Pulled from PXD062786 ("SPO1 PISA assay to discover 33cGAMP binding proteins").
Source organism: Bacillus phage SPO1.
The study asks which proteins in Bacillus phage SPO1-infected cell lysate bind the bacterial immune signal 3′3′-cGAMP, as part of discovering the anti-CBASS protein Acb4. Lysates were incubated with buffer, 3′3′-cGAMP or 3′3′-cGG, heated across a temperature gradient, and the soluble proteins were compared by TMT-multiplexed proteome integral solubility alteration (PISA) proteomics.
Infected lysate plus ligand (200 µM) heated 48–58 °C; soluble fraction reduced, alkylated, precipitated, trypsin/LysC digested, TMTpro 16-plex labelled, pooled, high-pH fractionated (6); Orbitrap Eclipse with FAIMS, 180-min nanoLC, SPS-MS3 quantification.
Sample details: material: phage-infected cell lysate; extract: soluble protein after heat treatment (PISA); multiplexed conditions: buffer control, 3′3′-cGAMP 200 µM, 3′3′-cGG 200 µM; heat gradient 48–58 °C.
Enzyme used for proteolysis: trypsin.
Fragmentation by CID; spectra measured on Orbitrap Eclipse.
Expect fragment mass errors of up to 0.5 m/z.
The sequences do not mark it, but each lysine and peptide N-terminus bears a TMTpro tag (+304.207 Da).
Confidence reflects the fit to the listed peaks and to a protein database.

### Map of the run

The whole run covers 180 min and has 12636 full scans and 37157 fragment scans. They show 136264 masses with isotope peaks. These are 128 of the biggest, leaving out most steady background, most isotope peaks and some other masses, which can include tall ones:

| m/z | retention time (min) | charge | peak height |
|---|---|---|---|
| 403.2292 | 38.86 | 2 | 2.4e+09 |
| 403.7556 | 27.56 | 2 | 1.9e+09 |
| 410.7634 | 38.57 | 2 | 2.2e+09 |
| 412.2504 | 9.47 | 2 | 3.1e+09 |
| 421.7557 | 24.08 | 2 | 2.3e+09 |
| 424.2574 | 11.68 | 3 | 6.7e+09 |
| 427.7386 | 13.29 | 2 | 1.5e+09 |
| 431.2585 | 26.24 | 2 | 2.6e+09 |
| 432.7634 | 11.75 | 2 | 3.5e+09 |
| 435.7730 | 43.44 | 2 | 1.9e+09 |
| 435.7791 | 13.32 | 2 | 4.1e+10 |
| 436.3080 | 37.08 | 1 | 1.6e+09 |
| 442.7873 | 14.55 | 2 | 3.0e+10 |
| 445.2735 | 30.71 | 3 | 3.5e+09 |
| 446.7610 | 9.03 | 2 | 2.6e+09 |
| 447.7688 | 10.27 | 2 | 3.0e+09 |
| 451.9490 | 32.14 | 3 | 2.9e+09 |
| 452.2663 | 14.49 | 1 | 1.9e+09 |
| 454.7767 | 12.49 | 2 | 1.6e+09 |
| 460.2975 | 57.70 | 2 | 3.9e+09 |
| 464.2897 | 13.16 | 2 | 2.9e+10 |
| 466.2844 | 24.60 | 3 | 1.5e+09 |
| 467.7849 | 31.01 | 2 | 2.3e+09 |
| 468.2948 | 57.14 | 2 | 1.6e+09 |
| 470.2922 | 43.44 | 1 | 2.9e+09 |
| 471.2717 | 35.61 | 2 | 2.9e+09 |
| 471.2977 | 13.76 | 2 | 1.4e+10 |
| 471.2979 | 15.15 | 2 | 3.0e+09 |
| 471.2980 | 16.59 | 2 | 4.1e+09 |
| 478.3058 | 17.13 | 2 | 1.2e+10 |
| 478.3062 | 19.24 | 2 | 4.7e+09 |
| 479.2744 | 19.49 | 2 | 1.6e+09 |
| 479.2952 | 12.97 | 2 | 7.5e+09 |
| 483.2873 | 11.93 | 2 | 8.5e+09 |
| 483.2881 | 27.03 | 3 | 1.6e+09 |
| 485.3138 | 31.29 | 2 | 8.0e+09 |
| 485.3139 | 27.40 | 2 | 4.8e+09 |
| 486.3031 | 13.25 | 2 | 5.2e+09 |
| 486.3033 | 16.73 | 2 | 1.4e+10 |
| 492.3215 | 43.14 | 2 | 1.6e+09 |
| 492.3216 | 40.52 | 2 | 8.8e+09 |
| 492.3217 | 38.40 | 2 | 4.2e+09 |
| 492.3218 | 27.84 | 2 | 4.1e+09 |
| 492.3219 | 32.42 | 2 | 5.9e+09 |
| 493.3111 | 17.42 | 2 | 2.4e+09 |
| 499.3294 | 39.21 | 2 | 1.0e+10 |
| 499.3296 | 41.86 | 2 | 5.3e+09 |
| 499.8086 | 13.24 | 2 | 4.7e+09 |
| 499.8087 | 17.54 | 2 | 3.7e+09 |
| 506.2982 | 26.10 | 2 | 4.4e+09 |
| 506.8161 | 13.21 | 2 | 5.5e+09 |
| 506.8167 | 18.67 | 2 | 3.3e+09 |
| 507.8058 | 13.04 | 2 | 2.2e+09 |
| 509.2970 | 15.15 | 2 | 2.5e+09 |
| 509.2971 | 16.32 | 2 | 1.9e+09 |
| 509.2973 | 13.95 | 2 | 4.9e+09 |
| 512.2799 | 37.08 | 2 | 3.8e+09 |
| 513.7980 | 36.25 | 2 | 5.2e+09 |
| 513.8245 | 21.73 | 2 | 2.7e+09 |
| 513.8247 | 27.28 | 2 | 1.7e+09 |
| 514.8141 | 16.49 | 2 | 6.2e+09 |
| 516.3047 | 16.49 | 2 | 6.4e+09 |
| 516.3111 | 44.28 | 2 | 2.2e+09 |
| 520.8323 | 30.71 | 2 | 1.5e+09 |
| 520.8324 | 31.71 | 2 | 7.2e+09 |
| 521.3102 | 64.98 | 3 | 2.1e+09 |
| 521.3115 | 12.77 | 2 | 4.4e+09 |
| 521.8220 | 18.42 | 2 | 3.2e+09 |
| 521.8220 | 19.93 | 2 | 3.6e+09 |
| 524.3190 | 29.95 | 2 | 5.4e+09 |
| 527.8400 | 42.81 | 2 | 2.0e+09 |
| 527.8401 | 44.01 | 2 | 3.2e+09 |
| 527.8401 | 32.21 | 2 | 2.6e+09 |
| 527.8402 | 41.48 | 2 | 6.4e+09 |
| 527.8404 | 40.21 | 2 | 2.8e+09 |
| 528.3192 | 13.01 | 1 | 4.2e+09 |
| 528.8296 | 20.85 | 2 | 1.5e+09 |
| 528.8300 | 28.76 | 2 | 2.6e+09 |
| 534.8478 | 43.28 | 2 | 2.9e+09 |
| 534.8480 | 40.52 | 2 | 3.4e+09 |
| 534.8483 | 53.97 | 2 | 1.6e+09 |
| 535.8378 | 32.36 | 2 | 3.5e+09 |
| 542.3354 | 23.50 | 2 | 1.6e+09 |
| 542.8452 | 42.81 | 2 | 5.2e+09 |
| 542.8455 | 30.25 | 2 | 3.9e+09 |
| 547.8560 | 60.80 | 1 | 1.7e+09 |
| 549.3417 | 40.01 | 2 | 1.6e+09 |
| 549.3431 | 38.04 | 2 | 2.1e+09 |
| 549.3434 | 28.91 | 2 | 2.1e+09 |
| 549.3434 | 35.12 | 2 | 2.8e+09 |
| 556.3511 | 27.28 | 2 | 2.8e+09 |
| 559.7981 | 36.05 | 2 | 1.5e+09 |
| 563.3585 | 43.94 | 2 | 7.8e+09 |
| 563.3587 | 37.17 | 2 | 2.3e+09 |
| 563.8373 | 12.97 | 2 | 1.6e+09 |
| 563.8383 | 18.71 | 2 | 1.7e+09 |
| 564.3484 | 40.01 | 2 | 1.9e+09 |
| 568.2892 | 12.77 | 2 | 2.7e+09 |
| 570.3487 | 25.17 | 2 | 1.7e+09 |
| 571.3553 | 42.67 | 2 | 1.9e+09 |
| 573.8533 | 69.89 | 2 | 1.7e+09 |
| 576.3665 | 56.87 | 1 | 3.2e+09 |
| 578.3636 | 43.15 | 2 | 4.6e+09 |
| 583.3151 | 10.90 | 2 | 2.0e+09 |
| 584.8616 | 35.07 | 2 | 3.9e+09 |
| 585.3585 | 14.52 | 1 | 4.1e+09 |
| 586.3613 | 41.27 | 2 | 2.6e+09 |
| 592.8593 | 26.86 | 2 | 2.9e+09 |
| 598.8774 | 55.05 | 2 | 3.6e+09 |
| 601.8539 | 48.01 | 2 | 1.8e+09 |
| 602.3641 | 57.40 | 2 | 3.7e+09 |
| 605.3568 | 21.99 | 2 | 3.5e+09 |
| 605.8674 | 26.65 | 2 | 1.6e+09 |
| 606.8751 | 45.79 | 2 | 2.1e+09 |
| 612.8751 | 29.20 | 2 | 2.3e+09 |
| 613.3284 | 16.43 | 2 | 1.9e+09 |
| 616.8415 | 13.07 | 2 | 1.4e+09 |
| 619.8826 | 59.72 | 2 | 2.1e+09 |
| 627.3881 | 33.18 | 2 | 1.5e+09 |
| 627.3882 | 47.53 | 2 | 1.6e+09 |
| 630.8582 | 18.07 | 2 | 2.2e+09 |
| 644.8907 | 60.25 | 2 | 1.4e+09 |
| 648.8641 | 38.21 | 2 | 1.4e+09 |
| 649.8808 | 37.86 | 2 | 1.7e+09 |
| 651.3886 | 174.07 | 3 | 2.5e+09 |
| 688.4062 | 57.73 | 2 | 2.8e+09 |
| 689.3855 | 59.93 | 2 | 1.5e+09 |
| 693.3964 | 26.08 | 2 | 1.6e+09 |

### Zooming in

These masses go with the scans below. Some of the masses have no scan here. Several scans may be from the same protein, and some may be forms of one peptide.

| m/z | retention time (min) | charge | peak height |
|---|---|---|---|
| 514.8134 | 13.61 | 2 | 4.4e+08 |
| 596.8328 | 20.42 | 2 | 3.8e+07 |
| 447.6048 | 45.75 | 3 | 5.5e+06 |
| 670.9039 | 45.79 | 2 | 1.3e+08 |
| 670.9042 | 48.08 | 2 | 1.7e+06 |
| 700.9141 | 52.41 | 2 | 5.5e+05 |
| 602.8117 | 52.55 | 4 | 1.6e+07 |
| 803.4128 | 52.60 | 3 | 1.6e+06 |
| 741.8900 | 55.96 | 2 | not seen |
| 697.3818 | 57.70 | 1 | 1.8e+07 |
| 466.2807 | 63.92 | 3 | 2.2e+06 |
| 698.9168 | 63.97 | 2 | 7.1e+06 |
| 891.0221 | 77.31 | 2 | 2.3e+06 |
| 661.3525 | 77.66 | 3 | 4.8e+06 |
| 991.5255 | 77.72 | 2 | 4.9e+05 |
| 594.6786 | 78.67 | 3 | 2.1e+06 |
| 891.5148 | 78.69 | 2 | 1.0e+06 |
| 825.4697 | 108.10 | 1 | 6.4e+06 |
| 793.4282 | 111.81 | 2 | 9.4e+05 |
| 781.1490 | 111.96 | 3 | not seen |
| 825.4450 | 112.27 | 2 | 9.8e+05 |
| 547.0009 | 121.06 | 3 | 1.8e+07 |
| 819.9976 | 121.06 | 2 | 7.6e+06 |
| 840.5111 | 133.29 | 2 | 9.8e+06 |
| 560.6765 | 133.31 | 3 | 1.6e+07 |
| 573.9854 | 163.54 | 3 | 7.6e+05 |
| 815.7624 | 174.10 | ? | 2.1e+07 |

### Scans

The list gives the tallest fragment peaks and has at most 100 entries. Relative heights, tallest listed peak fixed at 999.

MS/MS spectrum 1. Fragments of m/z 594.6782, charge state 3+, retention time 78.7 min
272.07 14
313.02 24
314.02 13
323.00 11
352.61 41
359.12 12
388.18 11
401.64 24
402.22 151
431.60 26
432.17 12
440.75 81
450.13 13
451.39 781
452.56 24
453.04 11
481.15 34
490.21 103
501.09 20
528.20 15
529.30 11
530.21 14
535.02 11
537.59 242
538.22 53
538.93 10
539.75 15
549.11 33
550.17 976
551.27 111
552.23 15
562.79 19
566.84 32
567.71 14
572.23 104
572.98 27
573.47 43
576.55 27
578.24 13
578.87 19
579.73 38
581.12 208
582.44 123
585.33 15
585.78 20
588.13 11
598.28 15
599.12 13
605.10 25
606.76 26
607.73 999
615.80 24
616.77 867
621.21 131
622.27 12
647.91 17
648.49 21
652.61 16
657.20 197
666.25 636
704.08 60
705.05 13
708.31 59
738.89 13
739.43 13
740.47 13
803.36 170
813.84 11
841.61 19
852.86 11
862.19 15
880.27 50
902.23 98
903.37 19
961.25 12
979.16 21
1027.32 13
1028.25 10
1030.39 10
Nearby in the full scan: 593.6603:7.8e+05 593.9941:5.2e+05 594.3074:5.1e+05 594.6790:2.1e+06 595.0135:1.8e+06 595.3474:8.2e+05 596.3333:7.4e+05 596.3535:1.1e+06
Matches:
#1 DGQVVVN[Deamidated]GSAVK (prob. 0.90)
Ion assignments:
* 402.22 = b5(2+)
* 431.60 = y6-H2O(2+)
* 440.75 = y6(2+)
* 451.39 = b6(2+) or y1
* 481.15 = y7-H2O(2+)
* 490.21 = y7(2+)
* 537.59 = b8(2+)
* 550.17 = y2
* 551.27 = y2 isotope
* 572.23 = b9-H2O(2+)
* 581.12 = b9(2+)
* 605.10 = b3
* 607.73 = b10-H2O(2+)
* 616.77 = b10(2+)
* 621.21 = y3
* 622.27 = y3 isotope
* 657.20 = b11-H2O(2+)
* 666.25 = b11(2+)
* 704.08 = b4
* 705.05 = b4 isotope
* 708.31 = y4
* 803.36 = b5
* 880.27 = y6
* 902.23 = b6
* 903.37 = b6 isotope

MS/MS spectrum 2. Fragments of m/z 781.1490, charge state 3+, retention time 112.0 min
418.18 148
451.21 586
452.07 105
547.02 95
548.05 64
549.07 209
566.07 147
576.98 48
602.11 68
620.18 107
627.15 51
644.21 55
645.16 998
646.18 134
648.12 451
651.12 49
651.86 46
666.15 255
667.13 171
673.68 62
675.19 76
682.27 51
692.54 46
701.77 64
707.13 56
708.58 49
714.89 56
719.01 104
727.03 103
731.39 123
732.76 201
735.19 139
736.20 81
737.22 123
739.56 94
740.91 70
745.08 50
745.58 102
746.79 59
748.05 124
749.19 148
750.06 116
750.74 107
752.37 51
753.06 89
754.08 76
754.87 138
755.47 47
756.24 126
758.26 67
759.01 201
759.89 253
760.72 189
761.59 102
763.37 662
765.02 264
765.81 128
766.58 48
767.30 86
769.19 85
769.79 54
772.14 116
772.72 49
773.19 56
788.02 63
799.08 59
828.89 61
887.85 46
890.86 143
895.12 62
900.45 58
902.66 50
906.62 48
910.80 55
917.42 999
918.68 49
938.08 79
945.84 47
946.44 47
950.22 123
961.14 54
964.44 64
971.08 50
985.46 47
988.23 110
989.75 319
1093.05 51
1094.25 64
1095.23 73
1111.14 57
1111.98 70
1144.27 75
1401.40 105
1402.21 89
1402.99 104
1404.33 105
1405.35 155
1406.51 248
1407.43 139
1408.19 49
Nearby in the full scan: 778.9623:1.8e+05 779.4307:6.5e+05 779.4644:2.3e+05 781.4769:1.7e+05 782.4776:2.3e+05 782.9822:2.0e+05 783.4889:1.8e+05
Matches: unknown

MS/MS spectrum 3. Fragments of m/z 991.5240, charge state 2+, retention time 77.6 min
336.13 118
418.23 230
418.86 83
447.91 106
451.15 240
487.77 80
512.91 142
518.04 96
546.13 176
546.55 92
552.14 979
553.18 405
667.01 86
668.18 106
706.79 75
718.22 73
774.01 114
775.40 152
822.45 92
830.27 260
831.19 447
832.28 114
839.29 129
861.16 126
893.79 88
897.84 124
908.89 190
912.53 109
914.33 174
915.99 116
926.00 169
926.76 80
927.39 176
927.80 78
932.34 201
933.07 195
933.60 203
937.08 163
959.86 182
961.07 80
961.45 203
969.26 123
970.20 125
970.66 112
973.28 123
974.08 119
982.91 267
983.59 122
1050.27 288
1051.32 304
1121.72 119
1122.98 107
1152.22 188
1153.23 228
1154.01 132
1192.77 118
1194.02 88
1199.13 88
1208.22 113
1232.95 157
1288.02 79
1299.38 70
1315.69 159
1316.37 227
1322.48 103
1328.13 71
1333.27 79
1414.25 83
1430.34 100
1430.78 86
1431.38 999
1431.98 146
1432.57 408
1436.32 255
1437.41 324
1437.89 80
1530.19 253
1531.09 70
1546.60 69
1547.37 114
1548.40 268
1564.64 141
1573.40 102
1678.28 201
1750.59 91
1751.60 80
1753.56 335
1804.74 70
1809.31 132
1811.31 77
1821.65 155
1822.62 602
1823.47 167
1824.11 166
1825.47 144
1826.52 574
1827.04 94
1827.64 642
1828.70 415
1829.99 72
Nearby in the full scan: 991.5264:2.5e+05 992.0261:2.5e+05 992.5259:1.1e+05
Matches:
#1 LQNNSAGYYDTK (prob. 0.99)
Ion assignments:
* 418.23 = b1
* 451.15 = y1
* 518.04 = a2
* 546.13 = b2
* 552.14 = y2
* 553.18 = y2 isotope
* 667.01 = y3
* 830.27 = y4
* 861.16 = b5
* 914.33 = b6-H2O
* 932.34 = b6
* 1050.27 = y6
* 1208.22 = y8
* 1322.48 = y9
* 1430.34 = b10
* 1436.32 = y10
* 1546.60 = y11-H2O
* 1564.64 = y11

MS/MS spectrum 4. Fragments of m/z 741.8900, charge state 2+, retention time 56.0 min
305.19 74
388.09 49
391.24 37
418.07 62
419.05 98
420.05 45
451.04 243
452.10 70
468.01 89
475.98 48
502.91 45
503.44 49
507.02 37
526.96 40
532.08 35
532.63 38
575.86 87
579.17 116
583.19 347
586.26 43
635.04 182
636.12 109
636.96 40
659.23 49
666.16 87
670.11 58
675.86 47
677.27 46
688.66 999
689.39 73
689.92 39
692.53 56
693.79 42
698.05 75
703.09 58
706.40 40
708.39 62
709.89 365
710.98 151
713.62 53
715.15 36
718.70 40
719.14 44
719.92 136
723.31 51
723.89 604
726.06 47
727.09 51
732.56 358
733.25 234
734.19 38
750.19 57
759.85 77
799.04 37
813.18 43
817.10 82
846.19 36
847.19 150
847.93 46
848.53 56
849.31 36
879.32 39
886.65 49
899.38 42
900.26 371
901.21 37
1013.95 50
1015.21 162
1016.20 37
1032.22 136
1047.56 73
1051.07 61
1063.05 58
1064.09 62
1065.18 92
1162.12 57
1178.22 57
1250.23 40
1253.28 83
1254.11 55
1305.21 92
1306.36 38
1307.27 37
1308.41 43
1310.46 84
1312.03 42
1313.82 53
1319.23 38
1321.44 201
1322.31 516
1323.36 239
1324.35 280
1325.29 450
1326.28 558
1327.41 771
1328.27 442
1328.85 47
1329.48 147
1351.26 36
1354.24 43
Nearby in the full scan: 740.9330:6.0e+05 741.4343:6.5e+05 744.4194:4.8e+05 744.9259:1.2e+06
Matches:
#1 M[Dioxidation]DSFSQK (prob. 0.40)
#2 other (prob. 0.60)
Ion assignments:
* 451.04 = y1
* 452.10 = y1 isotope
* 468.01 = b1
* 579.17 = y2
* 583.19 = b2
* 666.16 = y3
* 670.11 = b3
* 732.56 = precursor-H2O(2+)
* 813.18 = y4
* 817.10 = b4
* 900.26 = y5
* 901.21 = y5 isotope
* 1015.21 = y6 or b6-NH3
* 1032.22 = b6

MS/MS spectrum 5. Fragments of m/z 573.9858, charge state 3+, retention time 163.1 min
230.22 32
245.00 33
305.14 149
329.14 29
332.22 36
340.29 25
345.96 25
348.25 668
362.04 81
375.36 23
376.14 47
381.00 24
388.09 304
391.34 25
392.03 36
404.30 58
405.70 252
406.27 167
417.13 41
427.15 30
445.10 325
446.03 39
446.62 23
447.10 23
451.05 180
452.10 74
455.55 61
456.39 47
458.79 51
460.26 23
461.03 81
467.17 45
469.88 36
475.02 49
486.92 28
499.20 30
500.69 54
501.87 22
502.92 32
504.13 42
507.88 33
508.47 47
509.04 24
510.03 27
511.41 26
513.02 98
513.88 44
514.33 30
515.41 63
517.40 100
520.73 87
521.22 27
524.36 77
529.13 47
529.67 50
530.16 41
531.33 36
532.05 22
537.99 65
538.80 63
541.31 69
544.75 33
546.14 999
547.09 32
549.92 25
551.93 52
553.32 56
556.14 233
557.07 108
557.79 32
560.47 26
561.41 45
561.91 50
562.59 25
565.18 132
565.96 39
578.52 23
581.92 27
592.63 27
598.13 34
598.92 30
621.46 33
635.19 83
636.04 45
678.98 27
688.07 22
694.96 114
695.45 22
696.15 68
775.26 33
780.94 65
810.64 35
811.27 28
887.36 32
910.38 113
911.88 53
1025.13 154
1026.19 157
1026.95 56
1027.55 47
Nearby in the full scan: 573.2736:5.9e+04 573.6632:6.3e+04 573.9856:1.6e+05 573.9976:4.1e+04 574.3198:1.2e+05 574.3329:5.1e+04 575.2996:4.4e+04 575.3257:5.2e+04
Matches:
#1 FESLEDPFK (prob. 0.60)
#2 other (prob. 0.40)
Ion assignments:
* 348.25 = y3(2+)
* 405.70 = y4(2+)
* 451.05 = y1
* 461.03 = y5-H2O(2+)
* 513.02 = b6(2+)
* 598.13 = y2
* 635.19 = b8(2+) or y8(2+)
* 694.96 = y3
* 910.38 = b5
* 1025.13 = b6

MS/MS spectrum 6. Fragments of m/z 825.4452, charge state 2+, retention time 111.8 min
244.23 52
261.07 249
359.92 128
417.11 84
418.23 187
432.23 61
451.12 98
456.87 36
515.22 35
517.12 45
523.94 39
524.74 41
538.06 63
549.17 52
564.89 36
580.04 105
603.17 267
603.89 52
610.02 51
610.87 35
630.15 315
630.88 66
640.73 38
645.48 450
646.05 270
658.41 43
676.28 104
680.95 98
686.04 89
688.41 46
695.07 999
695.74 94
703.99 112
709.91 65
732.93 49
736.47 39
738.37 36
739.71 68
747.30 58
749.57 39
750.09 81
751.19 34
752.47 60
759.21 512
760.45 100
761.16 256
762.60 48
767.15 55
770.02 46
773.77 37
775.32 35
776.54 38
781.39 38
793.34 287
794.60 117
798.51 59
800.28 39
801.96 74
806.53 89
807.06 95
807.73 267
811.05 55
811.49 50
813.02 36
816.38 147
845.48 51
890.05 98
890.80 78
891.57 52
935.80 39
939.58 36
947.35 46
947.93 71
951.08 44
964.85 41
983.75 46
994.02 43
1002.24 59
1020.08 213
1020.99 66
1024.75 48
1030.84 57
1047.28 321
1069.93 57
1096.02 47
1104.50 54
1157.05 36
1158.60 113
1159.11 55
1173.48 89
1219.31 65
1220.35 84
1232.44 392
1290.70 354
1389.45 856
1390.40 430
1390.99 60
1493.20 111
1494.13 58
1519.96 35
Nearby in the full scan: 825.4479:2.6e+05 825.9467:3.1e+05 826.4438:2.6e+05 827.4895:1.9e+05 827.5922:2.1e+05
Matches:
#1 IVINM[Oxidation]GVGDAVQN (prob. 0.99)
Ion assignments:
* 261.07 = y2
* 359.92 = y3
* 418.23 = b1
* 517.12 = b2
* 603.17 = y6
* 630.15 = b3
* 759.21 = y8
* 816.38 = precursor-H2O(2+)
* 1002.24 = y10-H2O
* 1020.08 = y10
* 1020.99 = y10 isotope
* 1047.28 = b7
* 1104.50 = b8
* 1232.44 = y12
* 1290.70 = b10
* 1389.45 = b11
* 1390.40 = b11 isotope

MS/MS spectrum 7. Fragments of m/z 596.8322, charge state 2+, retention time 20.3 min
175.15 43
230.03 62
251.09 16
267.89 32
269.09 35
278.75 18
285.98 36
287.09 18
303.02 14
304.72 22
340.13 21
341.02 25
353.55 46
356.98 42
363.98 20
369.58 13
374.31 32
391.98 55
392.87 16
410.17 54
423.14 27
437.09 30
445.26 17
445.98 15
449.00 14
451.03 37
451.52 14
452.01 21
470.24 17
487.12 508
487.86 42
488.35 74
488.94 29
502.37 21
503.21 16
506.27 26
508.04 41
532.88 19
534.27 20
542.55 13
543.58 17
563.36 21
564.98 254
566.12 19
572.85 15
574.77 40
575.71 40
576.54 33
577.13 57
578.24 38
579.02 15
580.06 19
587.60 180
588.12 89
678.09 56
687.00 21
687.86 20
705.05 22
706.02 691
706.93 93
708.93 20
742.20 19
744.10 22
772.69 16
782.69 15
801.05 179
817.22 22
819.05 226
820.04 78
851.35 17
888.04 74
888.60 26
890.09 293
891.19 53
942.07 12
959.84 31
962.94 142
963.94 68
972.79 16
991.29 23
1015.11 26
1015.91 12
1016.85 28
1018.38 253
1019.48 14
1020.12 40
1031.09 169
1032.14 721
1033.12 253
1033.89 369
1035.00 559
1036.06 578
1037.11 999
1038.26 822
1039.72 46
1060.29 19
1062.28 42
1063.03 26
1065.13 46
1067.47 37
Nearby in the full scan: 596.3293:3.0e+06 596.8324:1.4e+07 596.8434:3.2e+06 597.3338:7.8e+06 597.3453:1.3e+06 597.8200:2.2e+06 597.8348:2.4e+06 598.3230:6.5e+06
Matches:
#1 SGGAELAQR (prob. 0.99)
Ion assignments:
* 391.98 = b1
* 392.87 = b1 isotope
* 487.12 = y4
* 487.86 = b3-H2O
* 577.13 = b4
* 587.60 = precursor-H2O(2+)
* 687.00 = y6
* 706.02 = b5
* 706.93 = b5 isotope
* 744.10 = y7
* 801.05 = y8
* 819.05 = b6
* 820.04 = b6 isotope
* 890.09 = b7
* 891.19 = b7 isotope
* 1018.38 = b8
* 1019.48 = b8 isotope

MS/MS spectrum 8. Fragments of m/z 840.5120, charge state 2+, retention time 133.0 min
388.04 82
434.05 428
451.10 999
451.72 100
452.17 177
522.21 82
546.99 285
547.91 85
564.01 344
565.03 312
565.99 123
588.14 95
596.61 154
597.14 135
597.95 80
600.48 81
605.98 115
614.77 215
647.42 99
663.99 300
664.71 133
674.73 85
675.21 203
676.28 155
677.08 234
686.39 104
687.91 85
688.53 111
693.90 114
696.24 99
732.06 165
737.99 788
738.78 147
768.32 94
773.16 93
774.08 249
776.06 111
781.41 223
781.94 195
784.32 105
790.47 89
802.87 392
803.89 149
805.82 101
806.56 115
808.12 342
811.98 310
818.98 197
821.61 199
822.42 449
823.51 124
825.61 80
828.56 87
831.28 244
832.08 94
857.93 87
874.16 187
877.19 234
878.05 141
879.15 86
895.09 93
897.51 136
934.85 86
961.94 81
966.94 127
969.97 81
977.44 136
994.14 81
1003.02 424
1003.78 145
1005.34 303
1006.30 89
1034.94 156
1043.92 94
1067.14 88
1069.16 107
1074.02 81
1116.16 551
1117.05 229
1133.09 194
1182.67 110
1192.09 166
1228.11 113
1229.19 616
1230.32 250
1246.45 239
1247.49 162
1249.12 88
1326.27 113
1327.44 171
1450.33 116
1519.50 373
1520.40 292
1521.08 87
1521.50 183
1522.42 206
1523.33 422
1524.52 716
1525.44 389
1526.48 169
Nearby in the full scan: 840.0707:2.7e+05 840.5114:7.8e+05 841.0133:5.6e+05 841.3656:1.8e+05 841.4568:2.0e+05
Matches:
#1 ELQGAAELIK (prob. 0.99)
Ion assignments:
* 434.05 = b1
* 451.10 = y1
* 546.99 = b2
* 547.91 = b2 isotope
* 564.01 = y2
* 675.21 = b3
* 677.08 = y3
* 732.06 = b4
* 831.28 = precursor-H2O(2+)
* 874.16 = b6
* 877.19 = y5
* 878.05 = y5 isotope
* 1005.34 = y7
* 1006.30 = y7 isotope
* 1116.16 = b8
* 1117.05 = b8 isotope
* 1246.45 = y9
* 1247.49 = y9 isotope

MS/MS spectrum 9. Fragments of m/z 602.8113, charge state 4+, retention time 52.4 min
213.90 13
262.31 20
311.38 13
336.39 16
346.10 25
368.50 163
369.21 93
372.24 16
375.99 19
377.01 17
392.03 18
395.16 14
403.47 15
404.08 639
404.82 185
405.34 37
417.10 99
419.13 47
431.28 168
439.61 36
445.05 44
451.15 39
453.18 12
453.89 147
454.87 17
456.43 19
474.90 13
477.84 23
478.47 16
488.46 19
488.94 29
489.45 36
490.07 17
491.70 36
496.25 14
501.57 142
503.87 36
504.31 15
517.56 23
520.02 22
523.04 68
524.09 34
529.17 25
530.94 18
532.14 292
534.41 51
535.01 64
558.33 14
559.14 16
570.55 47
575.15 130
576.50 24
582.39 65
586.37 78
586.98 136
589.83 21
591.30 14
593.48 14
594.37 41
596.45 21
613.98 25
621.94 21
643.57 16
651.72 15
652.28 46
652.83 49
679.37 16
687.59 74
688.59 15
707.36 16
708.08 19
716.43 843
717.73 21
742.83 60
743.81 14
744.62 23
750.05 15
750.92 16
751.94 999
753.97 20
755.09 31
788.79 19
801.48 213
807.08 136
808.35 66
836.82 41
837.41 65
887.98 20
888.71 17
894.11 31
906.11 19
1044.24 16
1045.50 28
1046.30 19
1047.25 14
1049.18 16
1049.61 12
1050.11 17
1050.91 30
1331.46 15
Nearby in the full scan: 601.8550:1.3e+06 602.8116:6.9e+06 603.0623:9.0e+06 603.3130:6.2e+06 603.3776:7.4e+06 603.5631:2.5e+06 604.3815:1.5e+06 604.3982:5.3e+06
Matches:
#1 AM[Oxidation]VNAVAGANEGDHHYK (prob. 0.99)
Ion assignments:
* 368.50 = b4(2+)
* 404.08 = b5(2+)
* 451.15 = y1
* 453.89 = b6(2+)
* 501.57 = y11(3+)
* 517.56 = b8(2+)
* 523.04 = b2
* 652.28 = y8(2+)
* 687.59 = y9(2+)
* 716.43 = y10(2+)
* 751.94 = y11(2+)
* 801.48 = y12(2+)
* 807.08 = b5
* 836.82 = y13(2+)

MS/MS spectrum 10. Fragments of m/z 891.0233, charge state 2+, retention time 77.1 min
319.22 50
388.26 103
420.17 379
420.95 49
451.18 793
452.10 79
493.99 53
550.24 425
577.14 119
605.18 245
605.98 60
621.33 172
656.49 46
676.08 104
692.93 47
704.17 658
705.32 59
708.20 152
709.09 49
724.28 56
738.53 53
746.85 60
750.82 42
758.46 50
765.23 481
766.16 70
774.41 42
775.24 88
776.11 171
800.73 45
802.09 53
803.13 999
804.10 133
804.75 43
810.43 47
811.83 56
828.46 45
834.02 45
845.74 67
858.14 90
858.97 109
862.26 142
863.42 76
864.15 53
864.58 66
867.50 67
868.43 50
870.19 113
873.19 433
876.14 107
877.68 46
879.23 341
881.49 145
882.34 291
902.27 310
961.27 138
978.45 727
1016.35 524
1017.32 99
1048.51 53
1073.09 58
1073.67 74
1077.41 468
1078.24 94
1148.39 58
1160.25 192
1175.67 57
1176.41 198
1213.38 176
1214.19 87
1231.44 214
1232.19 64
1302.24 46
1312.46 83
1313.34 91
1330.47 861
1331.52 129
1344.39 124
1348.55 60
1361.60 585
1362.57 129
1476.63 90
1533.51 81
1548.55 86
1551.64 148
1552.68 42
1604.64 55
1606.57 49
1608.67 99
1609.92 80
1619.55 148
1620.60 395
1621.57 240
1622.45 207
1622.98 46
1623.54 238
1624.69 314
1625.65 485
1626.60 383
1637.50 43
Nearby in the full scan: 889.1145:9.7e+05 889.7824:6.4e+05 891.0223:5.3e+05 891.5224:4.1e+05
Relative to scan 1, this peptide measures about 0.98 Da lighter. Shared peaks include that scan's b3, b4, b5, b6, y2, y3 and y4.
Matches:
#1 DGQVVVNGSAVK (prob. 0.99)
Ion assignments:
* 420.17 = b1
* 451.18 = y1
* 452.10 = y1 isotope
* 550.24 = y2
* 577.14 = a3
* 605.18 = b3
* 621.33 = y3
* 676.08 = a4
* 704.17 = b4
* 705.32 = b4 isotope
* 708.20 = y4
* 709.09 = y4 isotope
* 765.23 = y5
* 766.16 = y5 isotope
* 775.24 = a5
* 803.13 = b5
* 804.10 = b5 isotope
* 862.26 = y6-NH3
* 863.42 = y6-NH3 isotope
* 879.23 = y6
* 902.27 = b6
* 961.27 = y7-NH3
* 978.45 = y7
* 1016.35 = b7
* 1017.32 = b7 isotope
* 1077.41 = y8
* 1078.24 = y8 isotope
* 1160.25 = b9
* 1176.41 = y9
* 1213.38 = b10-H2O
* 1214.19 = b10-H2O isotope
* 1231.44 = b10
* 1312.46 = b11-H2O
* 1330.47 = b11
* 1331.52 = b11 isotope
* 1361.60 = y11
* 1362.57 = y11 isotope

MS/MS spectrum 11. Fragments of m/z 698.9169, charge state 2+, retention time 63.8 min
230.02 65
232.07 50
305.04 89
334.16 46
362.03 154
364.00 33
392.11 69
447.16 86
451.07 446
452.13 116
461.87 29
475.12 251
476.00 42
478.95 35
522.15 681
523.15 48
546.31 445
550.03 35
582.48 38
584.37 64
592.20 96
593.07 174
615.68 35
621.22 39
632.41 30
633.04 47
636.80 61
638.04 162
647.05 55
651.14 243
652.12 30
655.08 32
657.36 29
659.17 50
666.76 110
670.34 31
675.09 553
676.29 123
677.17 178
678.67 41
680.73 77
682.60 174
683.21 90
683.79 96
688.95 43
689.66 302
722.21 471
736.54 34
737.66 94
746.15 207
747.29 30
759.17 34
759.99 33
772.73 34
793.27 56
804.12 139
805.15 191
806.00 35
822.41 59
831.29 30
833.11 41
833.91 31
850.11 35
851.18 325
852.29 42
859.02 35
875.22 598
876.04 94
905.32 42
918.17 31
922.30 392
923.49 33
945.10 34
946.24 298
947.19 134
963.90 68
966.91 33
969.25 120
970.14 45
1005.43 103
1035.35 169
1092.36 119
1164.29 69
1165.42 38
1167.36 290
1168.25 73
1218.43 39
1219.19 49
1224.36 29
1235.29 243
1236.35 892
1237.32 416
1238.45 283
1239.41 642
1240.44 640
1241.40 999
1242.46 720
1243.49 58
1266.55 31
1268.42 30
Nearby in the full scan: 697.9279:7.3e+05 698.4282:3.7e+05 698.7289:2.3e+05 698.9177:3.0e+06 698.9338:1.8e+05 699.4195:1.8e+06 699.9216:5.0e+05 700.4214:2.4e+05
Matches:
#1 GLAEAEAK (prob. 0.99)
Ion assignments:
* 362.03 = b1
* 447.16 = a2
* 451.07 = y1
* 452.13 = y1 isotope
* 475.12 = b2
* 476.00 = b2 isotope
* 522.15 = y2
* 523.15 = y2 isotope
* 546.31 = b3
* 651.14 = y3
* 652.12 = y3 isotope
* 675.09 = b4
* 676.29 = b4 isotope
* 689.66 = precursor-H2O(2+)
* 722.21 = y4
* 746.15 = b5
* 747.29 = b5 isotope
* 851.18 = y5
* 852.29 = y5 isotope
* 875.22 = b6
* 876.04 = b6 isotope
* 905.32 = y6-NH3
* 922.30 = y6
* 923.49 = y6 isotope
* 946.24 = b7
* 947.19 = b7 isotope
* 1035.35 = y7

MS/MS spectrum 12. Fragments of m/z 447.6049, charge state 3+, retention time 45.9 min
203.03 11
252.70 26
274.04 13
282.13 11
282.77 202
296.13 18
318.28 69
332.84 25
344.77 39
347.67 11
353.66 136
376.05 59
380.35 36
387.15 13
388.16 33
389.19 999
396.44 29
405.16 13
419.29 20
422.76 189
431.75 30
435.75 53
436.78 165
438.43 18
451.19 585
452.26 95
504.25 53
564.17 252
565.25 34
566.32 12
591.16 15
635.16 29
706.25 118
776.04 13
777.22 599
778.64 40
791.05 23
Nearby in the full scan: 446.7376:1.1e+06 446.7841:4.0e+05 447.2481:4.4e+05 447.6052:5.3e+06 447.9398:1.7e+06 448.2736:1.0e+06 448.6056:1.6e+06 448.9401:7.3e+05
Matches:
#1 AQSDALK (prob. 0.99)
Ion assignments:
* 282.77 = y2(2+)
* 318.28 = y3(2+)
* 353.66 = b4(2+)
* 376.05 = b1
* 389.19 = b5(2+)
* 436.78 = b6-H2O(2+)
* 451.19 = y1
* 452.26 = y1 isotope
* 504.25 = b2
* 564.17 = y2
* 565.25 = y2 isotope
* 591.16 = b3
* 635.16 = y3
* 706.25 = b4
* 777.22 = b5

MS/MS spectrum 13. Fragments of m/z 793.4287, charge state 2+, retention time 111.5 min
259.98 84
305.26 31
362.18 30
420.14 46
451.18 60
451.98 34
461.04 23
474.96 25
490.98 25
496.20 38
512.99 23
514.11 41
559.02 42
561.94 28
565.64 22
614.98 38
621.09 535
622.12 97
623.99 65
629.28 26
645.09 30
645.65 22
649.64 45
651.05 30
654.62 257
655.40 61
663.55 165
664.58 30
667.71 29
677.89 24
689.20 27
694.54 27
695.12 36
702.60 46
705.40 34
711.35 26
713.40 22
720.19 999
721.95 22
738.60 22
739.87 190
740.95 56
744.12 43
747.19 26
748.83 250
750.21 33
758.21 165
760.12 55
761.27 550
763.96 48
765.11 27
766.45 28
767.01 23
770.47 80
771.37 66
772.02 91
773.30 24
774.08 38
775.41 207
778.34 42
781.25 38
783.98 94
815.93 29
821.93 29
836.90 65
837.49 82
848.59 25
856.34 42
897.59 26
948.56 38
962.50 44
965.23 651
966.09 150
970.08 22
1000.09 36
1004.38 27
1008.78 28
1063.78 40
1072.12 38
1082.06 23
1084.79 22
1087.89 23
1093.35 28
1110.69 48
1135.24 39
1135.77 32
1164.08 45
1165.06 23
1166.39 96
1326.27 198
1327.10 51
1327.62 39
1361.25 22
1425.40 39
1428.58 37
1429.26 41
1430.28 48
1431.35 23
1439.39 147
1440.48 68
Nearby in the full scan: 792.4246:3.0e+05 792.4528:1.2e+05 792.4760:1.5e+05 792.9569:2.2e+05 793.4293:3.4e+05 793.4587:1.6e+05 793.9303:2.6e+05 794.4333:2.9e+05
Matches:
#1 GVYNVQPTYIQ (prob. 0.99)
Ion assignments:
* 259.98 = y2
* 461.04 = b2
* 621.09 = y5
* 622.12 = y5 isotope
* 623.99 = b3
* 720.19 = b4-H2O
* 783.98 = precursor-H2O(2+)
* 837.49 = b5
* 965.23 = b6
* 966.09 = b6 isotope
* 1326.27 = b9
* 1327.10 = b9 isotope
* 1439.39 = b10
* 1440.48 = b10 isotope

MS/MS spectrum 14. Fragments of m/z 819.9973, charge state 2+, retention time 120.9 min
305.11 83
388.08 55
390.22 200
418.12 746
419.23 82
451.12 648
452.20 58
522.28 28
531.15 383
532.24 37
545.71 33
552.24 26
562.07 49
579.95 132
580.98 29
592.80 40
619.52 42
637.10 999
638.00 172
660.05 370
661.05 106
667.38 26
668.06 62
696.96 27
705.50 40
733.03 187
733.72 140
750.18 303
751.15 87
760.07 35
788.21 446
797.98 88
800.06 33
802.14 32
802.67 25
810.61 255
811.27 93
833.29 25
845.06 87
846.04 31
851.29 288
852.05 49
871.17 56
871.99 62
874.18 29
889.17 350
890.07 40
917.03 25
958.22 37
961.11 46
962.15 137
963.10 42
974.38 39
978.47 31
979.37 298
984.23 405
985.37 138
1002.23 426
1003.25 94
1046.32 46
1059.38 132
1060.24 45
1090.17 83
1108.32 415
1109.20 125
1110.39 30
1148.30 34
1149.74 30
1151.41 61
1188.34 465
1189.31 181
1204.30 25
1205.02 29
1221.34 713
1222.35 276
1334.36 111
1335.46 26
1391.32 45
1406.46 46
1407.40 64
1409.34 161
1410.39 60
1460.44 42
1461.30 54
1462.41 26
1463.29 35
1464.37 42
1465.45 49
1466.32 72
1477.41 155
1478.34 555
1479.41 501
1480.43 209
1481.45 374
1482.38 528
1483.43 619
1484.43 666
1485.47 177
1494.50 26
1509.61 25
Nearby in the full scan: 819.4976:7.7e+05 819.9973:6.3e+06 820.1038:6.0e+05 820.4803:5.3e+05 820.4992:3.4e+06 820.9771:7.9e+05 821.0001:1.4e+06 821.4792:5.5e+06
Matches:
#1 IIEQTIGEK (prob. 0.99)
Ion assignments:
* 390.22 = a1
* 418.12 = b1
* 419.23 = b1 isotope
* 451.12 = y1
* 452.20 = y1 isotope
* 531.15 = b2
* 532.24 = b2 isotope
* 562.07 = y2-H2O
* 579.95 = y2
* 580.98 = y2 isotope
* 637.10 = y3
* 638.00 = y3 isotope
* 660.05 = b3
* 661.05 = b3 isotope
* 733.03 = y4-NH3
* 750.18 = y4
* 751.15 = y4 isotope
* 788.21 = b4
* 810.61 = precursor-H2O(2+)
* 833.29 = y5-H2O
* 851.29 = y5
* 871.17 = b5-H2O
* 889.17 = b5
* 890.07 = b5 isotope
* 962.15 = y6-NH3
* 963.10 = y6-NH3 isotope
* 974.38 = a6
* 979.37 = y6
* 1002.23 = b6
* 1003.25 = b6 isotope
* 1059.38 = b7
* 1060.24 = b7 isotope
* 1108.32 = y7
* 1109.20 = y7 isotope
* 1188.34 = b8
* 1189.31 = b8 isotope
* 1221.34 = y8
* 1222.35 = y8 isotope

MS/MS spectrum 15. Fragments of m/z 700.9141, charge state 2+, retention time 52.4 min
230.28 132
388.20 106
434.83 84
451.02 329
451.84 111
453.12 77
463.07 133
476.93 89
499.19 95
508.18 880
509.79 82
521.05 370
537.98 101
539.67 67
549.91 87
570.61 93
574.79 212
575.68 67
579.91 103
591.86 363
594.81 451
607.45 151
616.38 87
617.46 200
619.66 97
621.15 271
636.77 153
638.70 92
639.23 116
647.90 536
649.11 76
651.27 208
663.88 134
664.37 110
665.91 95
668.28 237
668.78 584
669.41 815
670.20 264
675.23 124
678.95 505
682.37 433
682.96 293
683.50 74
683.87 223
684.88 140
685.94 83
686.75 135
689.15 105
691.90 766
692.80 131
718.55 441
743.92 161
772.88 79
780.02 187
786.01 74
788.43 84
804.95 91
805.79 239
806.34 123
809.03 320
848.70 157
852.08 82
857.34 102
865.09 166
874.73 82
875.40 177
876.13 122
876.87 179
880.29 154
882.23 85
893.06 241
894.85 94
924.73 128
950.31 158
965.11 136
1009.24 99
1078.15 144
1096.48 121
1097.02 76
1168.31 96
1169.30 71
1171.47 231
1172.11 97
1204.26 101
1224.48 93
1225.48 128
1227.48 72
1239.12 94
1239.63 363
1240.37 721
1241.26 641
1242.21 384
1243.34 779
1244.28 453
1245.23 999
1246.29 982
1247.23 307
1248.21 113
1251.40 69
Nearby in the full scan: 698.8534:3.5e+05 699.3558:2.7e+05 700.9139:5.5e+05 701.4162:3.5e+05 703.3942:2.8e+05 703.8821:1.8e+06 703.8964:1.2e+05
Matches:
#1 SEATLSGK (prob. 0.95)
Ion assignments:
* 451.02 = y1
* 451.84 = y1 isotope
* 508.18 = y2
* 521.05 = b2
* 591.86 = b3
* 691.90 = precursor-H2O(2+)
* 806.34 = b5
* 809.03 = y5
* 880.29 = y6
* 893.06 = b6
* 950.31 = b7
* 1009.24 = y7

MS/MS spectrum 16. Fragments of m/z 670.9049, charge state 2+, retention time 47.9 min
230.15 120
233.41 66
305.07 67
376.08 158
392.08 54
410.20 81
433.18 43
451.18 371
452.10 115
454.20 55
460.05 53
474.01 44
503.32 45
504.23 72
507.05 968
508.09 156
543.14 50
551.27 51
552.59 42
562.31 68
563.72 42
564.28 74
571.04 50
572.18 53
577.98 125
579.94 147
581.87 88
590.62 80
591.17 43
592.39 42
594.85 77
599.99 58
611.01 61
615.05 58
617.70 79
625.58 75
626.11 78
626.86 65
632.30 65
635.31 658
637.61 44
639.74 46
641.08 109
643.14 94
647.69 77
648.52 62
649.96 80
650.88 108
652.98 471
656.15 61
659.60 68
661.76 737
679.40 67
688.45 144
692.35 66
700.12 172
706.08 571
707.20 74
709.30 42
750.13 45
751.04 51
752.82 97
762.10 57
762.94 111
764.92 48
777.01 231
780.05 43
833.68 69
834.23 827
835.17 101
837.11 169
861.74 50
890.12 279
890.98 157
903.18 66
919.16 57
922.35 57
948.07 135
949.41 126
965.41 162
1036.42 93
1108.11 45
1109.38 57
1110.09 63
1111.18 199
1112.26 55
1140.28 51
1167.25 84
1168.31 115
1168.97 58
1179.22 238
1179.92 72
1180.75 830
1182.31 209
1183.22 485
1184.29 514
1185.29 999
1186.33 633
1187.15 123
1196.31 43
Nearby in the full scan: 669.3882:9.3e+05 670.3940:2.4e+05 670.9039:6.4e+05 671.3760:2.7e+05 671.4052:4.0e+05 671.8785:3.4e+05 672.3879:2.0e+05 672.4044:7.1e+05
Same neutral mass as scan 12, at another charge, but 2 min later. The peaks in common include scan 12's b1, b2, b3, b4, b5, y1, y2 and y3.
Matches:
#1 AQSDALK (prob. 0.98)
Ion assignments:
* 376.08 = b1
* 433.18 = y1-H2O
* 451.18 = y1
* 452.10 = y1 isotope
* 504.23 = b2
* 564.28 = y2
* 591.17 = b3
* 635.31 = y3
* 661.76 = precursor-H2O(2+)
* 706.08 = b4
* 707.20 = b4 isotope
* 777.01 = b5
* 837.11 = y5
* 890.12 = b6
* 890.98 = b6 isotope
* 965.41 = y6

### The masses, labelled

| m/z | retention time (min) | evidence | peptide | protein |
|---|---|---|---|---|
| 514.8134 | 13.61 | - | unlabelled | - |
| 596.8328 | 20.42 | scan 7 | SGGAELAQR | - |
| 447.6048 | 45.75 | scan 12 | AQSDALK | Gp34.24 (B6V2U1) |
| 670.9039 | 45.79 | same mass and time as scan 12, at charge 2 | AQSDALK | Gp34.24 (B6V2U1) |
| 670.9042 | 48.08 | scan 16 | AQSDALK | Gp34.24 (B6V2U1) |
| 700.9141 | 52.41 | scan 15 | SEATLSGK | - |
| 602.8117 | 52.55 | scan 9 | AM[Oxidation]VNAVAGANEGDHHYK | - |
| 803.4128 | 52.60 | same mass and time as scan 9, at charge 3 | AM[Oxidation]VNAVAGANEGDHHYK | - |
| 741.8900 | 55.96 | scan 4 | M[Dioxidation]DSFSQK (only a guess) | - |
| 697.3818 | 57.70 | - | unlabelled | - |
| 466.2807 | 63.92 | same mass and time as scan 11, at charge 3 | GLAEAEAK | - |
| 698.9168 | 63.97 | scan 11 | GLAEAEAK | - |
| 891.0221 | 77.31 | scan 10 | DGQVVVNGSAVK | - |
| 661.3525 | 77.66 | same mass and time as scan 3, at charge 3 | LQNNSAGYYDTK | - |
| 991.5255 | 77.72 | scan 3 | LQNNSAGYYDTK | - |
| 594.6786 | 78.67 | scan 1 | DGQVVVN[Deamidated]GSAVK | - |
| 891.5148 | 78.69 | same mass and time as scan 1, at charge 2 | DGQVVVN[Deamidated]GSAVK | - |
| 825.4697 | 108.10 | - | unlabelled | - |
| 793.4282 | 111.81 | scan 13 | GVYNVQPTYIQ | Gp34.24 (B6V2U1) |
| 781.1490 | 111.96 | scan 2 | unlabelled | - |
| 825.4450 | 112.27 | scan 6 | IVINM[Oxidation]GVGDAVQN | - |
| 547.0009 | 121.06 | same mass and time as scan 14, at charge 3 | IIEQTIGEK | - |
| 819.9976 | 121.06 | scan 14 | IIEQTIGEK | - |
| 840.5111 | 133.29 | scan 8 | ELQGAAELIK | - |
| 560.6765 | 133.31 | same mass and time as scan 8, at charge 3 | ELQGAAELIK | - |
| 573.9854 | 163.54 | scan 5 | FESLEDPFK (uncertain) | - |
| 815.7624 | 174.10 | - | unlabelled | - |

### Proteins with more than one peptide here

- Scans 12, 13 and 16: 2 peptides of Gp34.24 (34.24, B6V2U1). These scans cover residues 20-26 and 75-85 of its 129 residues.